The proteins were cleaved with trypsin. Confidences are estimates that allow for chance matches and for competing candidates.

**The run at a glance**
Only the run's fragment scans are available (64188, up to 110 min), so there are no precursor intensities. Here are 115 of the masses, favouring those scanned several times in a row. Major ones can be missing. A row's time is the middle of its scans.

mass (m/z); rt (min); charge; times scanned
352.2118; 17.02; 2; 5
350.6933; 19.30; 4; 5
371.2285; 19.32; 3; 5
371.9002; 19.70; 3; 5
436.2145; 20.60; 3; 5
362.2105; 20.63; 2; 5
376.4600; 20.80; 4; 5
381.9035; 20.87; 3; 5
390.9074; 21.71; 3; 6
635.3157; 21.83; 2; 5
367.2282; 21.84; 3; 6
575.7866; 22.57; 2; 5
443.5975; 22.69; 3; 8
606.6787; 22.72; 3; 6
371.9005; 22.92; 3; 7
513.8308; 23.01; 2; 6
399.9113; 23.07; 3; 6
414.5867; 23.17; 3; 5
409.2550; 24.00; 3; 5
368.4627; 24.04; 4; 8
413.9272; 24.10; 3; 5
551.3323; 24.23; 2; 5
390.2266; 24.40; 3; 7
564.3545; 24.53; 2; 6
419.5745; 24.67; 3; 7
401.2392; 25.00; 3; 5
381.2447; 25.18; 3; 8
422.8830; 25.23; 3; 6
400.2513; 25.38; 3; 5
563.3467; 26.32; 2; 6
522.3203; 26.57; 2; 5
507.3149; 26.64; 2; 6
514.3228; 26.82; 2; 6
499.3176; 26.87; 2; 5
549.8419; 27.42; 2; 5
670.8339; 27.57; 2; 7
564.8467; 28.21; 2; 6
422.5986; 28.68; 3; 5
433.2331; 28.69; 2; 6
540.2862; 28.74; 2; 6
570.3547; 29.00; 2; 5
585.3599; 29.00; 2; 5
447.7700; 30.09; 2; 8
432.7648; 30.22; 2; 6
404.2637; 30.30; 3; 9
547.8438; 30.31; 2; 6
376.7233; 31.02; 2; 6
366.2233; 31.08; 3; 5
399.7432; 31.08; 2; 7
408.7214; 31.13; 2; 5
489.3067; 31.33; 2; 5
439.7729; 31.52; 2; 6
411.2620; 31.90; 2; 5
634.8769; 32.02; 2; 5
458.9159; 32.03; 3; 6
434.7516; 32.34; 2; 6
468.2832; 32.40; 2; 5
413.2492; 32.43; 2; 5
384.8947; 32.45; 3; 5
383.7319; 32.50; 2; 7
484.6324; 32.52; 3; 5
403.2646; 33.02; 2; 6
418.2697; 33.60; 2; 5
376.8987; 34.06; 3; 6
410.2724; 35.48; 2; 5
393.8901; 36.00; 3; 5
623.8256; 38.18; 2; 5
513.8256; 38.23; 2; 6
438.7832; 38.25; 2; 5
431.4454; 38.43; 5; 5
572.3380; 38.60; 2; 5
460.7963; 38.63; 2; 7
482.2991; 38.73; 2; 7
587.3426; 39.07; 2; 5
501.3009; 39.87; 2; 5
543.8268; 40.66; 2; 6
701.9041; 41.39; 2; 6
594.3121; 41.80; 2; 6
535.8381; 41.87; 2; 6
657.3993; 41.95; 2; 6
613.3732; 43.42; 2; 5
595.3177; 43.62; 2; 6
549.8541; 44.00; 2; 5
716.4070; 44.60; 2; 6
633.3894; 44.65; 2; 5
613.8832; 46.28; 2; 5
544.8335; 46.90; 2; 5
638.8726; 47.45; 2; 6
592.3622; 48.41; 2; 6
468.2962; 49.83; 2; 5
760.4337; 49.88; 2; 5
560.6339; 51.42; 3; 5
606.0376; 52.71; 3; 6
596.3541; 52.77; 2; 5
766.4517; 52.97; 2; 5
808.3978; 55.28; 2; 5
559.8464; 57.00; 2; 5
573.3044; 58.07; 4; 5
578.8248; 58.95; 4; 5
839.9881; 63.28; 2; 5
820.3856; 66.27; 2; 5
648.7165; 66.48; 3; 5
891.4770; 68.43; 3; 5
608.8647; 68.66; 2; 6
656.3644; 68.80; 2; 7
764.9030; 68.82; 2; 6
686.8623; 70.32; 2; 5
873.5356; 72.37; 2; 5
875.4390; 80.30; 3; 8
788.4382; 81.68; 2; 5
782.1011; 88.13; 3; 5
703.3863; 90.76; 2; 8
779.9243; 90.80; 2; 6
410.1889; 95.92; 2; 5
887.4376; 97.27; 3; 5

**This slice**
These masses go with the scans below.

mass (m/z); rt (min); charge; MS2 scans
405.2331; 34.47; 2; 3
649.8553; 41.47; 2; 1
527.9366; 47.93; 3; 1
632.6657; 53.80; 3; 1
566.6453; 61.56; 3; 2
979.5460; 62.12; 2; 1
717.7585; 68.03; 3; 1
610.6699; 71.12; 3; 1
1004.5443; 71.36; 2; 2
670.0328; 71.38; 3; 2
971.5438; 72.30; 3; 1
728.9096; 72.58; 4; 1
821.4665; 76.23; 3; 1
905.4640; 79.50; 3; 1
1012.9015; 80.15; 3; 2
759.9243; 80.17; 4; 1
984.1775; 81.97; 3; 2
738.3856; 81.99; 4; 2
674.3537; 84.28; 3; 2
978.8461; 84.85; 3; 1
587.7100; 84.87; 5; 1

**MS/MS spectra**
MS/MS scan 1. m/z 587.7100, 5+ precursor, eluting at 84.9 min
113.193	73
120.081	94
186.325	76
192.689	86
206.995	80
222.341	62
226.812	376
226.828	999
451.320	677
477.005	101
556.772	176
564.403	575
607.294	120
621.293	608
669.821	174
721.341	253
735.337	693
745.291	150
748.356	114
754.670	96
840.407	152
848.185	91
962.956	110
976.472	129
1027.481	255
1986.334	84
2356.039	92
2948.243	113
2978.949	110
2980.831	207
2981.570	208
Identified fragments: 451.32 -> y1 +K(tmtpro), 564.40 -> y2 +L, 556.77 -> b6++, 621.29 -> b7++ +E, 669.82 -> b8++ +P, 735.34 -> b9++ +M, 840.41 -> b11++ +PL, 962.96 -> b14++ +TSG, 1027.48 -> b15++ +E, 120.08 -> immonium F
Sequences that fit:
1. (tmtpro)-EMFREDEPMPLTSGEFAVLK(tmtpro) | 90%

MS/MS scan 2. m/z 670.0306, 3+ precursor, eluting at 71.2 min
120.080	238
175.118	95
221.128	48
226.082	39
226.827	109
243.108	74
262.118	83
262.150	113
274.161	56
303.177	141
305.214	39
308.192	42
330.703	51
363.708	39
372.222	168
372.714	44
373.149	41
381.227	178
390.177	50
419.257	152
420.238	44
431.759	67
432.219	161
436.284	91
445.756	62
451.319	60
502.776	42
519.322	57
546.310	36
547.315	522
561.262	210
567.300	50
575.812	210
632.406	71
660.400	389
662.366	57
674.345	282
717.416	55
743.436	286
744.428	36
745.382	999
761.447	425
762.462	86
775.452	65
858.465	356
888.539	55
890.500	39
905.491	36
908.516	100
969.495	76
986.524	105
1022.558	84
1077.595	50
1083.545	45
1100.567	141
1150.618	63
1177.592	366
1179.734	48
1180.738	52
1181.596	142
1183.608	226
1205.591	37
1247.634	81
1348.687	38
Identified fragments: 175.12 -> y1 +R, 303.18 -> y3 +AG, 432.22 -> y4 +E, 561.26 -> y5 +E, 674.35 -> y6 +L, 745.38 -> y7 +A, 858.47 -> y8 +I, 986.52 -> y9 +Q, 1100.57 -> y10 +N, 1247.63 -> y11 +F, 1348.69 -> y12 +T, 419.26 -> b1 +(tmtpro)-N, 547.32 -> b2 +Q, 660.40 -> b3 +L, 761.45 -> b4 +T, 908.52 -> b5 +F, 1022.56 -> b6 +N, 1150.62 -> b7 +Q, 969.50 -> y9-NH3, 1083.55 -> y10-NH3, 743.44 -> b4-H2O, 890.50 -> b5-H2O, 519.32 -> a2, 632.41 -> a3, 243.11 -> internal-NQ, 262.12 -> internal-FN, 390.18 -> internal-FNQ, 120.08 -> immonium F, 305.21 -> cleaved tag
Sequences that fit:
1. (tmtpro)-NQLTFNQIALEEAGR | 99%

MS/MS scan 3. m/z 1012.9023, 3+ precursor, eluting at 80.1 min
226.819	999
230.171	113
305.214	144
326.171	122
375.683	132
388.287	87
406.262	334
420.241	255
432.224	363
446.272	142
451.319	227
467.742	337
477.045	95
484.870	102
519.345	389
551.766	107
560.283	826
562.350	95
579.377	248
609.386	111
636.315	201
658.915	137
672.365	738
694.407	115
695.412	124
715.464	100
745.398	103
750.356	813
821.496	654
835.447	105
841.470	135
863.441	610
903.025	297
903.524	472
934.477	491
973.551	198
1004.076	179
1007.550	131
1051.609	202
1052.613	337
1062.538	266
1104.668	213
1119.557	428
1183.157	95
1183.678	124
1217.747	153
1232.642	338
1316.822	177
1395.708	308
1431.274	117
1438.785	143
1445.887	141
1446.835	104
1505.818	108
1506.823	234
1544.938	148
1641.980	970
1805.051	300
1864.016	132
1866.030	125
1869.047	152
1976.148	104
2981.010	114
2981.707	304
Identified fragments: 446.27 -> y4, 672.37 -> y6 +PE, 1104.67 -> y7 +K(tmtpro), 1217.75 -> y8 +L, 609.39 -> y8++, 1316.82 -> y9 +V, 658.92 -> y9++, 1544.94 -> y11 +VE, 1641.98 -> y12 +P, 821.50 -> y12++, 1805.05 -> y13 +Y, 903.03 -> y13++, 420.24 -> b1 +(tmtpro)-D, 636.32 -> b3 +SE, 750.36 -> b4 +N, 863.44 -> b5 +I, 934.48 -> b6 +A, 1062.54 -> b7 +Q, 1119.56 -> b8 +G, 1232.64 -> b9 +I, 1395.71 -> b10 +Y, 1183.16 -> b16++, 835.45 -> a5, 326.17 -> internal-PVE, 305.21 -> cleaved tag, 903.52 -> y13++ M+1
Sequences that fit:
1. (tmtpro)-DSENIAQGIYPVEVLK(tmtpro)PETVAR | 99%
Probable second peptide in the scan: (tmtpro)-TLPVEEPLFDQK(tmtpro) [z=2] - 451.32 -> y1, 519.35 -> b2, 579.38 -> y2, 694.41 -> y3, 715.46 -> b4, 841.47 -> y4, 973.55 -> b6, 1051.61 -> y6, 1505.82 -> y10

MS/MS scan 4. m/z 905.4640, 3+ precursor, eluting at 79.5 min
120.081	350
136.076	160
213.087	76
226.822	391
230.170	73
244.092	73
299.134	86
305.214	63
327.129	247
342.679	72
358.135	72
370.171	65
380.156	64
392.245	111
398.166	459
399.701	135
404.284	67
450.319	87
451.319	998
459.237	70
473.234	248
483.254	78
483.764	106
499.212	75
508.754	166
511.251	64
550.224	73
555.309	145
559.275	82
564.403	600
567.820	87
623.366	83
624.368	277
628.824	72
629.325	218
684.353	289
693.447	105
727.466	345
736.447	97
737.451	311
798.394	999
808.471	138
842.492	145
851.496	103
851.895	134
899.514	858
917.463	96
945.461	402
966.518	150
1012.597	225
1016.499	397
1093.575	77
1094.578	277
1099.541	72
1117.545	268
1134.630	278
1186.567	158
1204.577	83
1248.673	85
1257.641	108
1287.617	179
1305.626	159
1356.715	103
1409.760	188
Identified fragments: 451.32 -> y1 +K(tmtpro), 564.40 -> y2 +L, 727.47 -> y3 +Y, 842.49 -> y4 +D, 899.51 -> y5 +G, 1012.60 -> y6 +I, 1409.76 -> y10, 392.25 -> b1 +(tmtpro)-S, 555.31 -> b2 +Y, 684.35 -> b3 +E, 798.39 -> b4 +N, 945.46 -> b5 +F, 1016.50 -> b6 +A, 1117.55 -> b7 +T, 1204.58 -> b8 +S, 1305.63 -> b9 +T, 1099.54 -> b7-H2O, 1186.57 -> b8-H2O, 1287.62 -> b9-H2O, 917.46 -> a5, 213.09 -> internal-PD, 244.09 -> internal-EN, 327.13 -> internal-PDN, 398.17 -> internal-PDNA, 511.25 -> internal-PDNAI, 120.08 -> immonium F, 136.08 -> immonium Y, 305.21 -> cleaved tag
Sequences that fit:
1. (tmtpro)-SYENFATSTPDNAIGDYLK(tmtpro) | 99%

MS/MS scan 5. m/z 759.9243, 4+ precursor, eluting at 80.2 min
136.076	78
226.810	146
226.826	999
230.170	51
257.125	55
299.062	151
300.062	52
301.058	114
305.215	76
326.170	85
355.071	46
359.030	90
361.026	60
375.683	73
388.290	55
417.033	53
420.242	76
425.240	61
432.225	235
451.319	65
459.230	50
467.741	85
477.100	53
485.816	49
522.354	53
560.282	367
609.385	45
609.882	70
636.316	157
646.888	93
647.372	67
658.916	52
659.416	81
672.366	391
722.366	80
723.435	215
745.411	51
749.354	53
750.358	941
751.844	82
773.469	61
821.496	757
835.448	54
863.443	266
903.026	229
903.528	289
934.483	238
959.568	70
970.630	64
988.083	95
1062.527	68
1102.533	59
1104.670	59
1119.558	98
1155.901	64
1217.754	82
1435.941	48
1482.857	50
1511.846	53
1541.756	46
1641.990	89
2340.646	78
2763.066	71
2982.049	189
Same neutral mass as scan 3, in a different charge state and at about the same time. Shared peaks include scan 3's y6, y7, y8, y8++, y9++, y12, y12++ and y13++.
Identified fragments: 672.37 -> y6, 1104.67 -> y7 +K(tmtpro), 1217.75 -> y8 +L, 609.39 -> y8++, 658.92 -> y9++ +V, 723.44 -> y10++ +E, 1641.99 -> y12 +PV, 821.50 -> y12++, 903.03 -> y13++ +Y, 959.57 -> y14++ +I, 988.08 -> y15++ +G, 420.24 -> b1 +(tmtpro)-D, 636.32 -> b3 +SE, 750.36 -> b4 +N, 863.44 -> b5 +I, 934.48 -> b6 +A, 1062.53 -> b7 +Q, 1119.56 -> b8 +G, 1102.53 -> b8-NH3, 722.37 -> a4, 835.45 -> a5, 257.13 -> internal-AQG, 326.17 -> internal-PVE, 425.24 -> internal-PVEV, 970.63 -> internal-PVEVLK(tmtpro), 136.08 -> immonium Y, 305.22 -> cleaved tag, 659.42 -> y9++ M+1, 903.53 -> y13++ M+1
Sequences that fit:
1. (tmtpro)-DSENIAQGIYPVEVLK(tmtpro)PETVAR | 99%

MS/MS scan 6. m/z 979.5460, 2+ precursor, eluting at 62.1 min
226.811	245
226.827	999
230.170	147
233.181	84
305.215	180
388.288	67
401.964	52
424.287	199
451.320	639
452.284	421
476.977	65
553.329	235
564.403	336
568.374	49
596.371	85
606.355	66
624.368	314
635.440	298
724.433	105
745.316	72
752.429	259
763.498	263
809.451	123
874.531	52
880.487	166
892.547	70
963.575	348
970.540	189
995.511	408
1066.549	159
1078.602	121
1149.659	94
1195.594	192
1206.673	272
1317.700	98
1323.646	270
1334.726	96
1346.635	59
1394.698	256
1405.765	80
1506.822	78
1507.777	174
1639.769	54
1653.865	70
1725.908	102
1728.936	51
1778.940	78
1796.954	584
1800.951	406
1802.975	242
Identified fragments: 451.32 -> y1 +K(tmtpro), 564.40 -> y2 +L, 635.44 -> y3 +A, 763.50 -> y4 +Q, 892.55 -> y5 +E, 963.58 -> y6 +A, 1078.60 -> y7 +D, 1149.66 -> y8 +A, 1206.67 -> y9 +G, 1334.73 -> y10 +Q, 1405.77 -> y11 +A, 1506.82 -> y12 +T, 452.28 -> b1 +(tmtpro)-F, 553.33 -> b2 +T, 624.37 -> b3 +A, 752.43 -> b4 +Q, 809.45 -> b5 +G, 880.49 -> b6 +A, 995.51 -> b7 +D, 1066.55 -> b8 +A, 1195.59 -> b9 +E, 1323.65 -> b10 +Q, 1394.70 -> b11 +A, 1507.78 -> b12 +L, 874.53 -> y5-H2O, 1317.70 -> y10-NH3, 606.36 -> b3-H2O, 424.29 -> a1, 596.37 -> a3, 724.43 -> a4, 970.54 -> parent-H2O++, 305.22 -> cleaved tag
Sequences that fit:
1. (tmtpro)-FTAQGADAEQALK(tmtpro) | 99%

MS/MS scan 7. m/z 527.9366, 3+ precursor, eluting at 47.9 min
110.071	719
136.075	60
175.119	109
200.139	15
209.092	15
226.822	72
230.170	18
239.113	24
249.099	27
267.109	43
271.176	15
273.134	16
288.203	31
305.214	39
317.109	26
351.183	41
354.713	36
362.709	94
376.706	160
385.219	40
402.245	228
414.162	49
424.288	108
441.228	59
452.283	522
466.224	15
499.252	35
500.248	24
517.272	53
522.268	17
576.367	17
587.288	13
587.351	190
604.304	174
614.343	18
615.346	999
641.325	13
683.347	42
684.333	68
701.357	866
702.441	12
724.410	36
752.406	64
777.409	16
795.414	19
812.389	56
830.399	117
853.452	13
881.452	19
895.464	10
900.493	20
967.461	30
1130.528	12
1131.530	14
Identified fragments: 175.12 -> y1 +R, 288.20 -> y2 +L, 402.25 -> y3 +N, 517.27 -> y4 +D, 604.30 -> y5 +S, 701.36 -> y6 +P, 351.18 -> y6++, 830.40 -> y7 +E, 967.46 -> y8 +H, 1130.53 -> y9 +Y, 452.28 -> b1 +(tmtpro)-F, 615.35 -> b2 +Y, 752.41 -> b3 +H, 376.71 -> b3++, 881.45 -> b4 +E, 441.23 -> b4++, 271.18 -> y2-NH3, 385.22 -> y3-NH3, 500.25 -> y4-NH3, 683.35 -> y6-H2O, 684.33 -> y6-NH3, 812.39 -> y7-H2O, 424.29 -> a1, 587.35 -> a2, 724.41 -> a3, 853.45 -> a4, 522.27 -> parent-NH3+++, 239.11 -> internal-HE-CO, 249.10 -> internal-HE-H2O, 267.11 -> internal-HE, 317.11 -> internal-SDN, 414.16 -> internal-PSDN, 110.07 -> immonium H, 136.08 -> immonium Y, 305.21 -> cleaved tag, 1131.53 -> y9 M+1
Sequences that fit:
1. (tmtpro)-FYHEPSDNLR | 99%

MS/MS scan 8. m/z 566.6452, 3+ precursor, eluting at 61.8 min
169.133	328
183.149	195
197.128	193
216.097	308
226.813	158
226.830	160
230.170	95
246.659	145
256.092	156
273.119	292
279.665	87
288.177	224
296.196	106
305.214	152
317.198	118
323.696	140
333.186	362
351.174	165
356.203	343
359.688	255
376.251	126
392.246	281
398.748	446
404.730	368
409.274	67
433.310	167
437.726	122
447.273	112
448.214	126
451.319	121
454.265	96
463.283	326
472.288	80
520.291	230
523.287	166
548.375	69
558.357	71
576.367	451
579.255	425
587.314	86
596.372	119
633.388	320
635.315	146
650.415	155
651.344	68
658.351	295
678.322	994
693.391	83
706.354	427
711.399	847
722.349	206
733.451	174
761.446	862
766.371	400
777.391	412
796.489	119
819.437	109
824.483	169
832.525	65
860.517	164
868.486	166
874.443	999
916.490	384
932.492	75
Identified fragments: 333.19 -> y3 +SAR, 448.21 -> y4 +D, 579.26 -> y5 +M, 678.32 -> y6 +V, 777.39 -> y7 +V, 874.44 -> y8 +P, 437.73 -> y8++, 596.37 -> b2 +K(tmtpro)Y, 711.40 -> b3 +D, 356.20 -> b3++, 824.48 -> b4 +I, 216.10 -> y4-NH3++, 693.39 -> b3-H2O, 796.49 -> a4, 296.20 -> internal-PVV, 305.21 -> cleaved tag
Sequences that fit:
1. K(tmtpro)YDIPVVMDSAR | 95%

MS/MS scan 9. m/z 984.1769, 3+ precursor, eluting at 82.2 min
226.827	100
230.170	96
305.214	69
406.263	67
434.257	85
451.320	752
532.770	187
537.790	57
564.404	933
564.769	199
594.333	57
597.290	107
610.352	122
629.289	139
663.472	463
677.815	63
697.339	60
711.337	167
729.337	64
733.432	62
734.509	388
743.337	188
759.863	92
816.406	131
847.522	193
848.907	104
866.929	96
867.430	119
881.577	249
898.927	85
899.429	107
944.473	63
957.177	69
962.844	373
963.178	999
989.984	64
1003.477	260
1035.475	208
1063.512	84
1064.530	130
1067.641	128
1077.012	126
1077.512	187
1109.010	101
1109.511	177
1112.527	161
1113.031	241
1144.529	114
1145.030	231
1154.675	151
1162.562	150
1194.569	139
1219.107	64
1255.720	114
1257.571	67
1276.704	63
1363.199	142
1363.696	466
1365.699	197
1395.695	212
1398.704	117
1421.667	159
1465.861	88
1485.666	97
Compared with scan 1, this peptide measures about 16.00 Da heavier. Recurring here: that scan's y1 and y2. Shifted by that mass, divided by the ion's charge: that scan's b6++ to 564.77, b7++ to 629.29, b8++ to 677.82, b9++ to 743.34, b15++ to 1035.48.
Identified fragments: 451.32 -> y1 +K(tmtpro), 564.40 -> y2 +L, 663.47 -> y3 +V, 734.51 -> y4 +A, 881.58 -> y5 +F, 1067.64 -> y7 +GE, 1154.68 -> y8 +S, 1255.72 -> y9 +T, 1465.86 -> y11 +PL, 733.43 -> y11++, 434.26 -> b1 +(tmtpro)-E, 564.77 -> b6++, 1257.57 -> b7 +E, 629.29 -> b7++, 677.82 -> b8++ +P, 1485.67 -> b9 +M, 743.34 -> b9++, 898.93 -> b12++ +PLT, 1035.48 -> b15++ +SGE, 1109.01 -> b16++ +F, 1144.53 -> b17++ +A, 867.43 -> b4-NH3, 1064.53 -> b6-CH4SO, 1421.67 -> b9-CH4SO, 406.26 -> a1, 962.84 -> parent-CH4SO+++, 305.21 -> cleaved tag, 899.43 -> b12++ M+1, 963.18 -> parent-CH4SO+++ M+1, 1109.51 -> b16++ M+1, 1145.03 -> b17++ M+1
Sequences that fit:
1. (tmtpro)-EM(ox)FREDEPMPLTSGEFAVLK(tmtpro) | 99%

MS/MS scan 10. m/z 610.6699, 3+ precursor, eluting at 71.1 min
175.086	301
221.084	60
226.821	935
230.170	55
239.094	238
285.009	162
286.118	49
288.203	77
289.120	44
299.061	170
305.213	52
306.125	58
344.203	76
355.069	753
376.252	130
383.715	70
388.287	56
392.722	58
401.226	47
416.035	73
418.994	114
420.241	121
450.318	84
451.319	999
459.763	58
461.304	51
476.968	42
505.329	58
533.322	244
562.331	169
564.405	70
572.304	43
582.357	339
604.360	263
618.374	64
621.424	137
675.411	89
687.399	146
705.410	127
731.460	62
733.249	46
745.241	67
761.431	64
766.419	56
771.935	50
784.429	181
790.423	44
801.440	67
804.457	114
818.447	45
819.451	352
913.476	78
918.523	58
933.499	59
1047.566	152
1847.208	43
Identified fragments: 451.32 -> y1 +K(tmtpro), 564.41 -> y2 +I, 621.42 -> y3 +G, 376.25 -> b1 +(tmtpro)-A, 562.33 -> b2 +W, 675.41 -> b3 +L, 804.46 -> b4 +E, 933.50 -> b5 +E, 305.21 -> cleaved tag
Sequences that fit:
1. (tmtpro)-AWLEEEM(ox)GIK(tmtpro) | 99%

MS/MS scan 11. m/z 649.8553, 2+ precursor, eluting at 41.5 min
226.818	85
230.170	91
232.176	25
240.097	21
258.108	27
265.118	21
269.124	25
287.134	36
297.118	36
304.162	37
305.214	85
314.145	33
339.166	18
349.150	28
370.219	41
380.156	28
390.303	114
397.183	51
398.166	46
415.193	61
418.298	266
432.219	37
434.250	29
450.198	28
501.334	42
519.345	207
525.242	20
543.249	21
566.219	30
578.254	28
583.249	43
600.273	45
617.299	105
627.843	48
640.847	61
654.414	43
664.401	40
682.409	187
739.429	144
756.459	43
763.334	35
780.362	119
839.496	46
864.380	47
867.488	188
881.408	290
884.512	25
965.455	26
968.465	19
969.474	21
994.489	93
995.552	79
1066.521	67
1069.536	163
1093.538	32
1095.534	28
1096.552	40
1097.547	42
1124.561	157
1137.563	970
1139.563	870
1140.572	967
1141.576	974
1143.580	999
Identified fragments: 304.16 -> y2 +ER, 432.22 -> y3 +Q, 617.30 -> y5 +GQ, 780.36 -> y6 +Y, 881.41 -> y7 +T, 418.30 -> b1 +(tmtpro)-L, 519.35 -> b2 +T, 682.41 -> b3 +Y, 739.43 -> b4 +G, 867.49 -> b5 +Q, 995.55 -> b6 +Q, 287.13 -> y2-NH3, 415.19 -> y3-NH3, 543.25 -> y4-NH3, 600.27 -> y5-NH3, 763.33 -> y6-NH3, 864.38 -> y7-NH3, 501.33 -> b2-H2O, 664.40 -> b3-H2O, 390.30 -> a1, 654.41 -> a3, 839.50 -> a5, 640.85 -> parent-H2O++, 314.15 -> internal-GQQ, 349.15 -> internal-YGQ, 450.20 -> internal-TYGQ, 305.21 -> cleaved tag
Sequences that fit:
1. (tmtpro)-LTYGQQER | 99%

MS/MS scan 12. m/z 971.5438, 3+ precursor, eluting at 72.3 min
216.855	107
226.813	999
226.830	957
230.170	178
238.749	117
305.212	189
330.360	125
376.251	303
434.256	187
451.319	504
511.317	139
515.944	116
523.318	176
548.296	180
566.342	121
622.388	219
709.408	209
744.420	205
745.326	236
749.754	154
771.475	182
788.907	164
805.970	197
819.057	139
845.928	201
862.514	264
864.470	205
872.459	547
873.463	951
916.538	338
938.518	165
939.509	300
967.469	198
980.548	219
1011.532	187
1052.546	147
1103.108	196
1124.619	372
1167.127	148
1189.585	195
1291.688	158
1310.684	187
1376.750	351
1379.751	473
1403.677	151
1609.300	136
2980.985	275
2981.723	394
Identified fragments: 451.32 -> y1 +K(tmtpro), 709.41 -> y3 +EE, 1052.55 -> y6 +DLD, 376.25 -> b1 +(tmtpro)-A, 523.32 -> b2 +F, 622.39 -> b3 +V, 805.97 -> b10++, 862.51 -> b11++ +I, 1167.13 -> b16++, 980.55 -> y11-NH3++, 305.21 -> cleaved tag
Sequences that fit:
1. (tmtpro)-AFVAGADIK(tmtpro)EIHDLDEEK(tmtpro) | 99%

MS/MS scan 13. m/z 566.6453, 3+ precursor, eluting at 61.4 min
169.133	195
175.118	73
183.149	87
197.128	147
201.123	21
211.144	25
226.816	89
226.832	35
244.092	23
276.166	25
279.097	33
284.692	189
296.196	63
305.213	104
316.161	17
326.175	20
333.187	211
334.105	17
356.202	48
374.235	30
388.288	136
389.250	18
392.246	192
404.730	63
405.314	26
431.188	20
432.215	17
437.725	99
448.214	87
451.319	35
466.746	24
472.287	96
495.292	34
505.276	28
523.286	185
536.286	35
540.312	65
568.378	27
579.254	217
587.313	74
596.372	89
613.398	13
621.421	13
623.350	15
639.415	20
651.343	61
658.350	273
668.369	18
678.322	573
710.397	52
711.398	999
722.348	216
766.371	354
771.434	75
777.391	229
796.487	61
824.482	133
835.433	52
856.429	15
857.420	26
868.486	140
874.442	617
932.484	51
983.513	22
The same precursor as scan 8 and at about the same time. Recurring here: that scan's b4, y3, y4, y5, y6, y7, y8 and y8++.
Identified fragments: 175.12 -> y1 +R, 333.19 -> y3 +SA, 448.21 -> y4 +D, 579.25 -> y5 +M, 678.32 -> y6 +V, 777.39 -> y7 +V, 874.44 -> y8 +P, 437.73 -> y8++, 596.37 -> b2 +K(tmtpro)Y, 711.40 -> b3 +D, 356.20 -> b3++, 824.48 -> b4 +I, 316.16 -> y3-NH3, 431.19 -> y4-NH3, 856.43 -> y8-H2O, 857.42 -> y8-NH3, 405.31 -> a1, 568.38 -> a2, 796.49 -> a4, 169.13 -> internal-PV-CO, 183.15 -> internal-IP-CO, 197.13 -> internal-PV, 211.14 -> internal-IP, 279.10 -> internal-YD, 296.20 -> internal-PVV, 334.11 -> internal-MDS, 305.21 -> cleaved tag
Sequences that fit:
1. K(tmtpro)YDIPVVMDSAR | 90%
2. (tmtpro)-KYDIPVVMDSAR | 10%
The doubt is over which residue is modified.

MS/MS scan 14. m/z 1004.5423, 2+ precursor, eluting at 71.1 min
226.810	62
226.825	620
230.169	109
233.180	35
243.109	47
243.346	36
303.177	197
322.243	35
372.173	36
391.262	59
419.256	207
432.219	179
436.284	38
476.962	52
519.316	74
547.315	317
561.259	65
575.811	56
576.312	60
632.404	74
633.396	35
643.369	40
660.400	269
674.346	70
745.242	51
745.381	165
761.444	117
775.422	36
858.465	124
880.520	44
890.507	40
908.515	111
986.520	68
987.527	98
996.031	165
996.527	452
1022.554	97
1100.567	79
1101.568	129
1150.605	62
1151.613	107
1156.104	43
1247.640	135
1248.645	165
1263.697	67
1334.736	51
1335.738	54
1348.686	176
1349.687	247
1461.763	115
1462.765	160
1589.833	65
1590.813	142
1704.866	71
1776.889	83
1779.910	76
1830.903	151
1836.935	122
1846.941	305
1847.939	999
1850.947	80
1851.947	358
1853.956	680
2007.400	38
The same neutral mass as scan 2, in a different charge state and at about the same time. Shared peaks include that scan's y5, y6, y7, y8, y9, y10, y11 and y12.
Identified fragments: 303.18 -> y3 +AGR, 432.22 -> y4 +E, 561.26 -> y5 +E, 674.35 -> y6 +L, 745.38 -> y7 +A, 858.47 -> y8 +I, 986.52 -> y9 +Q, 1100.57 -> y10 +N, 1247.64 -> y11 +F, 1348.69 -> y12 +T, 1461.76 -> y13 +L, 1589.83 -> y14 +Q, 419.26 -> b1 +(tmtpro)-N, 547.32 -> b2 +Q, 660.40 -> b3 +L, 761.44 -> b4 +T, 908.52 -> b5 +F, 1022.55 -> b6 +N, 1150.61 -> b7 +Q, 1263.70 -> b8 +I, 1334.74 -> b9 +A, 643.37 -> b3-NH3, 890.51 -> b5-H2O, 391.26 -> a1, 519.32 -> a2, 632.40 -> a3, 880.52 -> a5, 996.03 -> parent-NH3++, 372.17 -> internal-LEE, 1248.65 -> y11 M+1, 1335.74 -> b9 M+1, 1349.69 -> y12 M+1, 1462.77 -> y13 M+1
Sequences that fit:
1. (tmtpro)-NQLTFNQIALEEAGR | 99%

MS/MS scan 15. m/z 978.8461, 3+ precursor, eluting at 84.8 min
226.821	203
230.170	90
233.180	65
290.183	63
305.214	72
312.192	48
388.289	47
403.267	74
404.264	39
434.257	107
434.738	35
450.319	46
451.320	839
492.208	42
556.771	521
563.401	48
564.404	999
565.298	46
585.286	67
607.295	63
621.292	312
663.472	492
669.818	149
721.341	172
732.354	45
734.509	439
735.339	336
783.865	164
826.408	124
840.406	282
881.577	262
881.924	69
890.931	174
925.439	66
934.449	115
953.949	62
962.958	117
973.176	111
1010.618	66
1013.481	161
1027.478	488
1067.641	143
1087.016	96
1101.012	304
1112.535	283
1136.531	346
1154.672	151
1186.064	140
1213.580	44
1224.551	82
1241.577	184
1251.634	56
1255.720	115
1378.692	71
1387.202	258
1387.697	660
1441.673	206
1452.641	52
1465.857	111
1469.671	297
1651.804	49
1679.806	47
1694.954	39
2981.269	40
Same neutral mass as scan 1, in a different charge state and at about the same time. The peaks in common include that scan's b7++, b8++, b9++, b11++, b14++, b15++, y1 and y2.
Identified fragments: 451.32 -> y1 +K(tmtpro), 564.40 -> y2 +L, 663.47 -> y3 +V, 734.51 -> y4 +A, 881.58 -> y5 +F, 1010.62 -> y6 +E, 1067.64 -> y7 +G, 1154.67 -> y8 +S, 1255.72 -> y9 +T, 1465.86 -> y11 +PL, 434.26 -> b1 +(tmtpro)-E, 565.30 -> b2 +M, 434.74 -> b4++ +FR, 1112.54 -> b6 +ED, 556.77 -> b6++, 1241.58 -> b7 +E, 621.29 -> b7++, 669.82 -> b8++ +P, 1469.67 -> b9 +M, 735.34 -> b9++, 783.87 -> b10++ +P, 1679.81 -> b11 +L, 840.41 -> b11++, 890.93 -> b12++ +T, 934.45 -> b13++ +S, 962.96 -> b14++ +G, 1027.48 -> b15++ +E, 1101.01 -> b16++ +F, 1136.53 -> b17++ +A, 1186.06 -> b18++ +V, 1224.55 -> b7-NH3, 1452.64 -> b9-NH3, 881.92 -> b12-H2O++, 925.44 -> b13-H2O++, 953.95 -> b14-H2O++, 1213.58 -> a7, 1441.67 -> a9, 1651.80 -> a11, 973.18 -> parent-NH3+++, 312.19 -> internal-PLT, 585.29 -> internal-PLTSGE, 305.21 -> cleaved tag
Sequences that fit:
1. (tmtpro)-EMFREDEPMPLTSGEFAVLK(tmtpro) | 99%

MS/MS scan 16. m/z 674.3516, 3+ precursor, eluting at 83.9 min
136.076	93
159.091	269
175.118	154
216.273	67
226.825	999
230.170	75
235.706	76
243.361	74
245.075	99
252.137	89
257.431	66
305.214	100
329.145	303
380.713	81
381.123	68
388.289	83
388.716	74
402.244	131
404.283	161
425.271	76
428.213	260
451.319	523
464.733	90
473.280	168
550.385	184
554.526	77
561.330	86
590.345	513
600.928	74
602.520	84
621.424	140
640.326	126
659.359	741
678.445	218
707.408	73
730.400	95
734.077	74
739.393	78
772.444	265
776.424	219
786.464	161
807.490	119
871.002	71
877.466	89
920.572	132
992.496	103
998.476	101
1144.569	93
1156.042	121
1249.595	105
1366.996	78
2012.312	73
Identified fragments: 175.12 -> y1 +R, 402.24 -> y3 +LN, 473.28 -> y4 +A, 659.36 -> y5 +W, 772.44 -> y6 +I, 1144.57 -> y9 +DEQ, 404.28 -> b1 +(tmtpro)-V, 590.35 -> b3 +AD, 776.42 -> b4 +W, 877.47 -> b5 +T, 992.50 -> b6 +D, 1249.60 -> b8 +EQ, 159.09 -> immonium W, 305.21 -> cleaved tag
Sequences that fit:
1. (tmtpro)-VADWTDEQIWALNR | 99%

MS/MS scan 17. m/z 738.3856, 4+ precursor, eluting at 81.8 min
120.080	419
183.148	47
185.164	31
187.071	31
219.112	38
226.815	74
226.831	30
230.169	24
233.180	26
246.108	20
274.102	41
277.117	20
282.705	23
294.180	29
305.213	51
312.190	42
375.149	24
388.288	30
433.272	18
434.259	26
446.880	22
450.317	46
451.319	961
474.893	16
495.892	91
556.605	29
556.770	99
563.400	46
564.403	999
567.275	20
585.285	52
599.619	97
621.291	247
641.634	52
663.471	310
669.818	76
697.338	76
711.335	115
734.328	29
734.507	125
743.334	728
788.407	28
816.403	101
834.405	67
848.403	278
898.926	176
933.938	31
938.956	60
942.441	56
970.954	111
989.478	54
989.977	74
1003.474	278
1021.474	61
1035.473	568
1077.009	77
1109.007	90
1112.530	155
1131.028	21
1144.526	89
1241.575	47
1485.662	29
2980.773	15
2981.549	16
Same neutral mass as scan 9, in a different charge state and at about the same time. A modification may sit on another residue here, which would move the fragments between the two sites. The peaks in common include scan 9's b12++, b15++, b16++, b17++, y1, y2, y3 and y4.
Identified fragments: 451.32 -> y1 +K(tmtpro), 564.40 -> y2 +L, 282.71 -> y2++, 663.47 -> y3 +V, 734.51 -> y4 +A, 434.26 -> b1 +(tmtpro)-E, 1112.53 -> b6, 556.77 -> b6++, 1241.58 -> b7 +E, 621.29 -> b7++, 669.82 -> b8++ +P, 1485.66 -> b9 +M(ox), 743.33 -> b9++, 848.40 -> b11++ +PL, 898.93 -> b12++ +T, 942.44 -> b13++ +S, 970.95 -> b14++ +G, 1035.47 -> b15++ +E, 1109.01 -> b16++ +F, 1144.53 -> b17++ +A, 734.33 -> b9-H2O++, 187.07 -> internal-GE, 219.11 -> internal-FA, 246.11 -> internal-TSG, 274.10 -> internal-SGE, 277.12 -> internal-EF, 294.18 -> internal-PLT-H2O, 312.19 -> internal-PLT, 375.15 -> internal-TSGE, 585.29 -> internal-PLTSGE, 120.08 -> immonium F, 305.21 -> cleaved tag
Sequences that fit:
1. (tmtpro)-EMFREDEPM(ox)PLTSGEFAVLK(tmtpro) | 99%

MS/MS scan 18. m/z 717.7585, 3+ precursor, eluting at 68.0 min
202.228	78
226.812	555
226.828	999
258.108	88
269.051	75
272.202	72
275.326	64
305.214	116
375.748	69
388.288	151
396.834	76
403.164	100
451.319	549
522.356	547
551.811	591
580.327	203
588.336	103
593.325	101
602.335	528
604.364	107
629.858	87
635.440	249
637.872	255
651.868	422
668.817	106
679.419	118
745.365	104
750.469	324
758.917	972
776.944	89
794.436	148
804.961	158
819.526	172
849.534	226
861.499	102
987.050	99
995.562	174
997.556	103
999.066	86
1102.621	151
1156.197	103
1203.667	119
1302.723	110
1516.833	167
Identified fragments: 451.32 -> y1 +K(tmtpro), 522.36 -> y2 +A, 635.44 -> y3 +I, 750.47 -> y4 +D, 849.53 -> y5 +V, 1102.62 -> b7, 551.81 -> b7++, 1203.67 -> b8 +T, 602.34 -> b8++, 1302.72 -> b9 +V, 651.87 -> b9++, 1516.83 -> b11 +VD, 758.92 -> b11++, 593.33 -> b8-H2O++, 305.21 -> cleaved tag
Sequences that fit:
1. (tmtpro)-VRAELNDTVVDIAK(tmtpro) | 99%

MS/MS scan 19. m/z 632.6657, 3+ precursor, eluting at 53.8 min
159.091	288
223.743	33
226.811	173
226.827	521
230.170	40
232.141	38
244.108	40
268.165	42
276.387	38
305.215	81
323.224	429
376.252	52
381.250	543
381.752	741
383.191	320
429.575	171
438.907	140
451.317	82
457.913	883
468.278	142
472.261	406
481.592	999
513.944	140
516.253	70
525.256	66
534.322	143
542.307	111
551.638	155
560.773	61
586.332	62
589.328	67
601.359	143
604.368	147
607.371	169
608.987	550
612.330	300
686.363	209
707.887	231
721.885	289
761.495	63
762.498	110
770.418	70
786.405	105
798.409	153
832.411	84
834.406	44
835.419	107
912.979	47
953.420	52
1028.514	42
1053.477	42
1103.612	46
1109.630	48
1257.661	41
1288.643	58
Identified fragments: -
Sequences that fit: unknown

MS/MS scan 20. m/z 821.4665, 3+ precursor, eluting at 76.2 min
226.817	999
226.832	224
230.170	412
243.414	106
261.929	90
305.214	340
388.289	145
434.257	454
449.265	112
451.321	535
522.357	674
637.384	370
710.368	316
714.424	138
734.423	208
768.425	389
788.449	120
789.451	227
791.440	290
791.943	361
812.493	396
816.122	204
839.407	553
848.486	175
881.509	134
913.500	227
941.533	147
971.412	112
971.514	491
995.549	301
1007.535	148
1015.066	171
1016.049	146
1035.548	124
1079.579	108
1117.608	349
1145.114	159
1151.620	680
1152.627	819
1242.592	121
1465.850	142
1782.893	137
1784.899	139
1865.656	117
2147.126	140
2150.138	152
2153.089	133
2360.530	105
Identified fragments: 451.32 -> y1 +K(tmtpro), 522.36 -> y2 +A, 637.38 -> y3 +D, 768.43 -> y4 +M, 881.51 -> y5 +L, 995.55 -> y6 +N, 714.42 -> y7++ +K(tmtpro), 812.49 -> y9++ +PV, 941.53 -> y11++ +EE, 1015.07 -> y12++ +F, 434.26 -> b1 +(tmtpro)-E, 710.37 -> b3 +FE, 839.41 -> b4 +E, 734.42 -> b7++ +PVK(tmtpro), 791.44 -> b8++ +N, 913.50 -> b10++ +LM, 305.21 -> cleaved tag, 791.94 -> b8++ M+1
Sequences that fit:
1. (tmtpro)-EFEEPVK(tmtpro)NLMDAK(tmtpro) | 99%

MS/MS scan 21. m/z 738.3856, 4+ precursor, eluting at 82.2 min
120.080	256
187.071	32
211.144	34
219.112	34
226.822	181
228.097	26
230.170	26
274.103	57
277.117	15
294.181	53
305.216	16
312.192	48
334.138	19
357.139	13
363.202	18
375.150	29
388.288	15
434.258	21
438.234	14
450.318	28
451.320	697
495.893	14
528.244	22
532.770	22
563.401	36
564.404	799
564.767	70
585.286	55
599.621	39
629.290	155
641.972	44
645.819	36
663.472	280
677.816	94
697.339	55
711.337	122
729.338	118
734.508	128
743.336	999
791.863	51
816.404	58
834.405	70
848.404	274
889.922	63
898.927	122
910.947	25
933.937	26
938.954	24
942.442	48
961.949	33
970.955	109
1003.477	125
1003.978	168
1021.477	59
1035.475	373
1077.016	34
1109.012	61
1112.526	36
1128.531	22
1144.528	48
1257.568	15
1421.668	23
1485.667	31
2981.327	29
The same precursor as scan 17 and at about the same time. A modification may sit on another residue here, which would move the fragments between the two sites. Recurring here: that scan's b14++, b15++, b16++, b17++, y1, y2, y3 and y4.
Identified fragments: 451.32 -> y1 +K(tmtpro), 564.40 -> y2 +L, 663.47 -> y3 +V, 734.51 -> y4 +A, 434.26 -> b1 +(tmtpro)-E, 1128.53 -> b6, 564.77 -> b6++, 1257.57 -> b7 +E, 629.29 -> b7++, 677.82 -> b8++ +P, 1485.67 -> b9 +M, 743.34 -> b9++, 791.86 -> b10++ +P, 848.40 -> b11++ +L, 898.93 -> b12++ +T, 942.44 -> b13++ +S, 970.96 -> b14++ +G, 1035.48 -> b15++ +E, 1109.01 -> b16++ +F, 1144.53 -> b17++ +A, 1421.67 -> b9-CH4SO, 889.92 -> b12-H2O++, 933.94 -> b13-NH3++, 961.95 -> b14-H2O++, 187.07 -> internal-GE, 211.14 -> internal-PL, 219.11 -> internal-FA, 274.10 -> internal-SGE, 277.12 -> internal-EF, 294.18 -> internal-PLT-H2O, 312.19 -> internal-PLT, 334.14 -> internal-GEF, 375.15 -> internal-TSGE, 585.29 -> internal-PLTSGE, 120.08 -> immonium F, 305.22 -> cleaved tag
Sequences that fit:
1. (tmtpro)-EM(ox)FREDEPMPLTSGEFAVLK(tmtpro) | 99%

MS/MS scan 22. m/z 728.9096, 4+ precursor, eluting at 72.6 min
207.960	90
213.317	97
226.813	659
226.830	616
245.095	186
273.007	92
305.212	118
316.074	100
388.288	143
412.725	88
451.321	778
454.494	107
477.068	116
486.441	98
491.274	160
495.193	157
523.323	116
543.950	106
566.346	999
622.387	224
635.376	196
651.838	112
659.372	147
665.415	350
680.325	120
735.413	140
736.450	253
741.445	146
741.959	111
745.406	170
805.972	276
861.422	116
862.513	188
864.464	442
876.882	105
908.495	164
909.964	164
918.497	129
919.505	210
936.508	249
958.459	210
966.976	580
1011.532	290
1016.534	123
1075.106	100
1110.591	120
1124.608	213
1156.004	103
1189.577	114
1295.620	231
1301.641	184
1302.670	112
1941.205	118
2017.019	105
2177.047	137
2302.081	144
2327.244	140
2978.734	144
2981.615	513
The same neutral mass as scan 12, in a different charge state and at about the same time. Shared peaks include that scan's b2, b3, b10++, b11++ and y1.
Identified fragments: 451.32 -> y1 +K(tmtpro), 412.73 -> y4++ +DEE, 1302.67 -> y8, 651.84 -> y8++, 1110.59 -> y14++, 523.32 -> b2 +(tmtpro)-AF, 622.39 -> b3 +V, 936.51 -> b7, 741.45 -> b9++ +IK(tmtpro), 805.97 -> b10++ +E, 862.51 -> b11++ +I, 659.37 -> b13+++ +HD, 735.41 -> b15+++ +LD, 919.51 -> y5-H2O, 918.50 -> b7-H2O, 305.21 -> cleaved tag
Sequences that fit:
1. (tmtpro)-AFVAGADIK(tmtpro)EIHDLDEEK(tmtpro) | 99%

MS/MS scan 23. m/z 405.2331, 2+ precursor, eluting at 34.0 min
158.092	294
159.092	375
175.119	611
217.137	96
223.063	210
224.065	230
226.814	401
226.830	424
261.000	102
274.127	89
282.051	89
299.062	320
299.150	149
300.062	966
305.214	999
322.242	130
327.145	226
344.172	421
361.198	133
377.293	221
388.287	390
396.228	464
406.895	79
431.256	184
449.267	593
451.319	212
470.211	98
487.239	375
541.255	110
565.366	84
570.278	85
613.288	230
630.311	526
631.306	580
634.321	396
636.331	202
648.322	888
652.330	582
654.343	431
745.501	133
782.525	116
Identified fragments: -
Sequences that fit: unassigned

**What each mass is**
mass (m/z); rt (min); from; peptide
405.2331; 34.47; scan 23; not assigned
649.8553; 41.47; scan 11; (tmtpro)-LTYGQQER
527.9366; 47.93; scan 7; (tmtpro)-FYHEPSDNLR
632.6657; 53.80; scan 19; not assigned
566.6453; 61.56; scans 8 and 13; K(tmtpro)YDIPVVMDSAR
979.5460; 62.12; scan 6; (tmtpro)-FTAQGADAEQALK(tmtpro)
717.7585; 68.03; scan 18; (tmtpro)-VRAELNDTVVDIAK(tmtpro)
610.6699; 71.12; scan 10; (tmtpro)-AWLEEEM(ox)GIK(tmtpro)
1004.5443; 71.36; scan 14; (tmtpro)-NQLTFNQIALEEAGR
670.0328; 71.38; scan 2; (tmtpro)-NQLTFNQIALEEAGR
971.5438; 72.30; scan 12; (tmtpro)-AFVAGADIK(tmtpro)EIHDLDEEK(tmtpro)
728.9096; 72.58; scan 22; (tmtpro)-AFVAGADIK(tmtpro)EIHDLDEEK(tmtpro)
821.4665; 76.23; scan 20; (tmtpro)-EFEEPVK(tmtpro)NLMDAK(tmtpro)
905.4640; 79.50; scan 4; (tmtpro)-SYENFATSTPDNAIGDYLK(tmtpro)
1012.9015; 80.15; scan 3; (tmtpro)-DSENIAQGIYPVEVLK(tmtpro)PETVAR
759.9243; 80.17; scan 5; (tmtpro)-DSENIAQGIYPVEVLK(tmtpro)PETVAR
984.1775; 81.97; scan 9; (tmtpro)-EM(ox)FREDEPMPLTSGEFAVLK(tmtpro)
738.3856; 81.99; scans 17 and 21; (tmtpro)-EM(ox)FREDEPMPLTSGEFAVLK(tmtpro)
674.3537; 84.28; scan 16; (tmtpro)-VADWTDEQIWALNR
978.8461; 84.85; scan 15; (tmtpro)-EMFREDEPMPLTSGEFAVLK(tmtpro)
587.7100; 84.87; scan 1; (tmtpro)-EMFREDEPMPLTSGEFAVLK(tmtpro)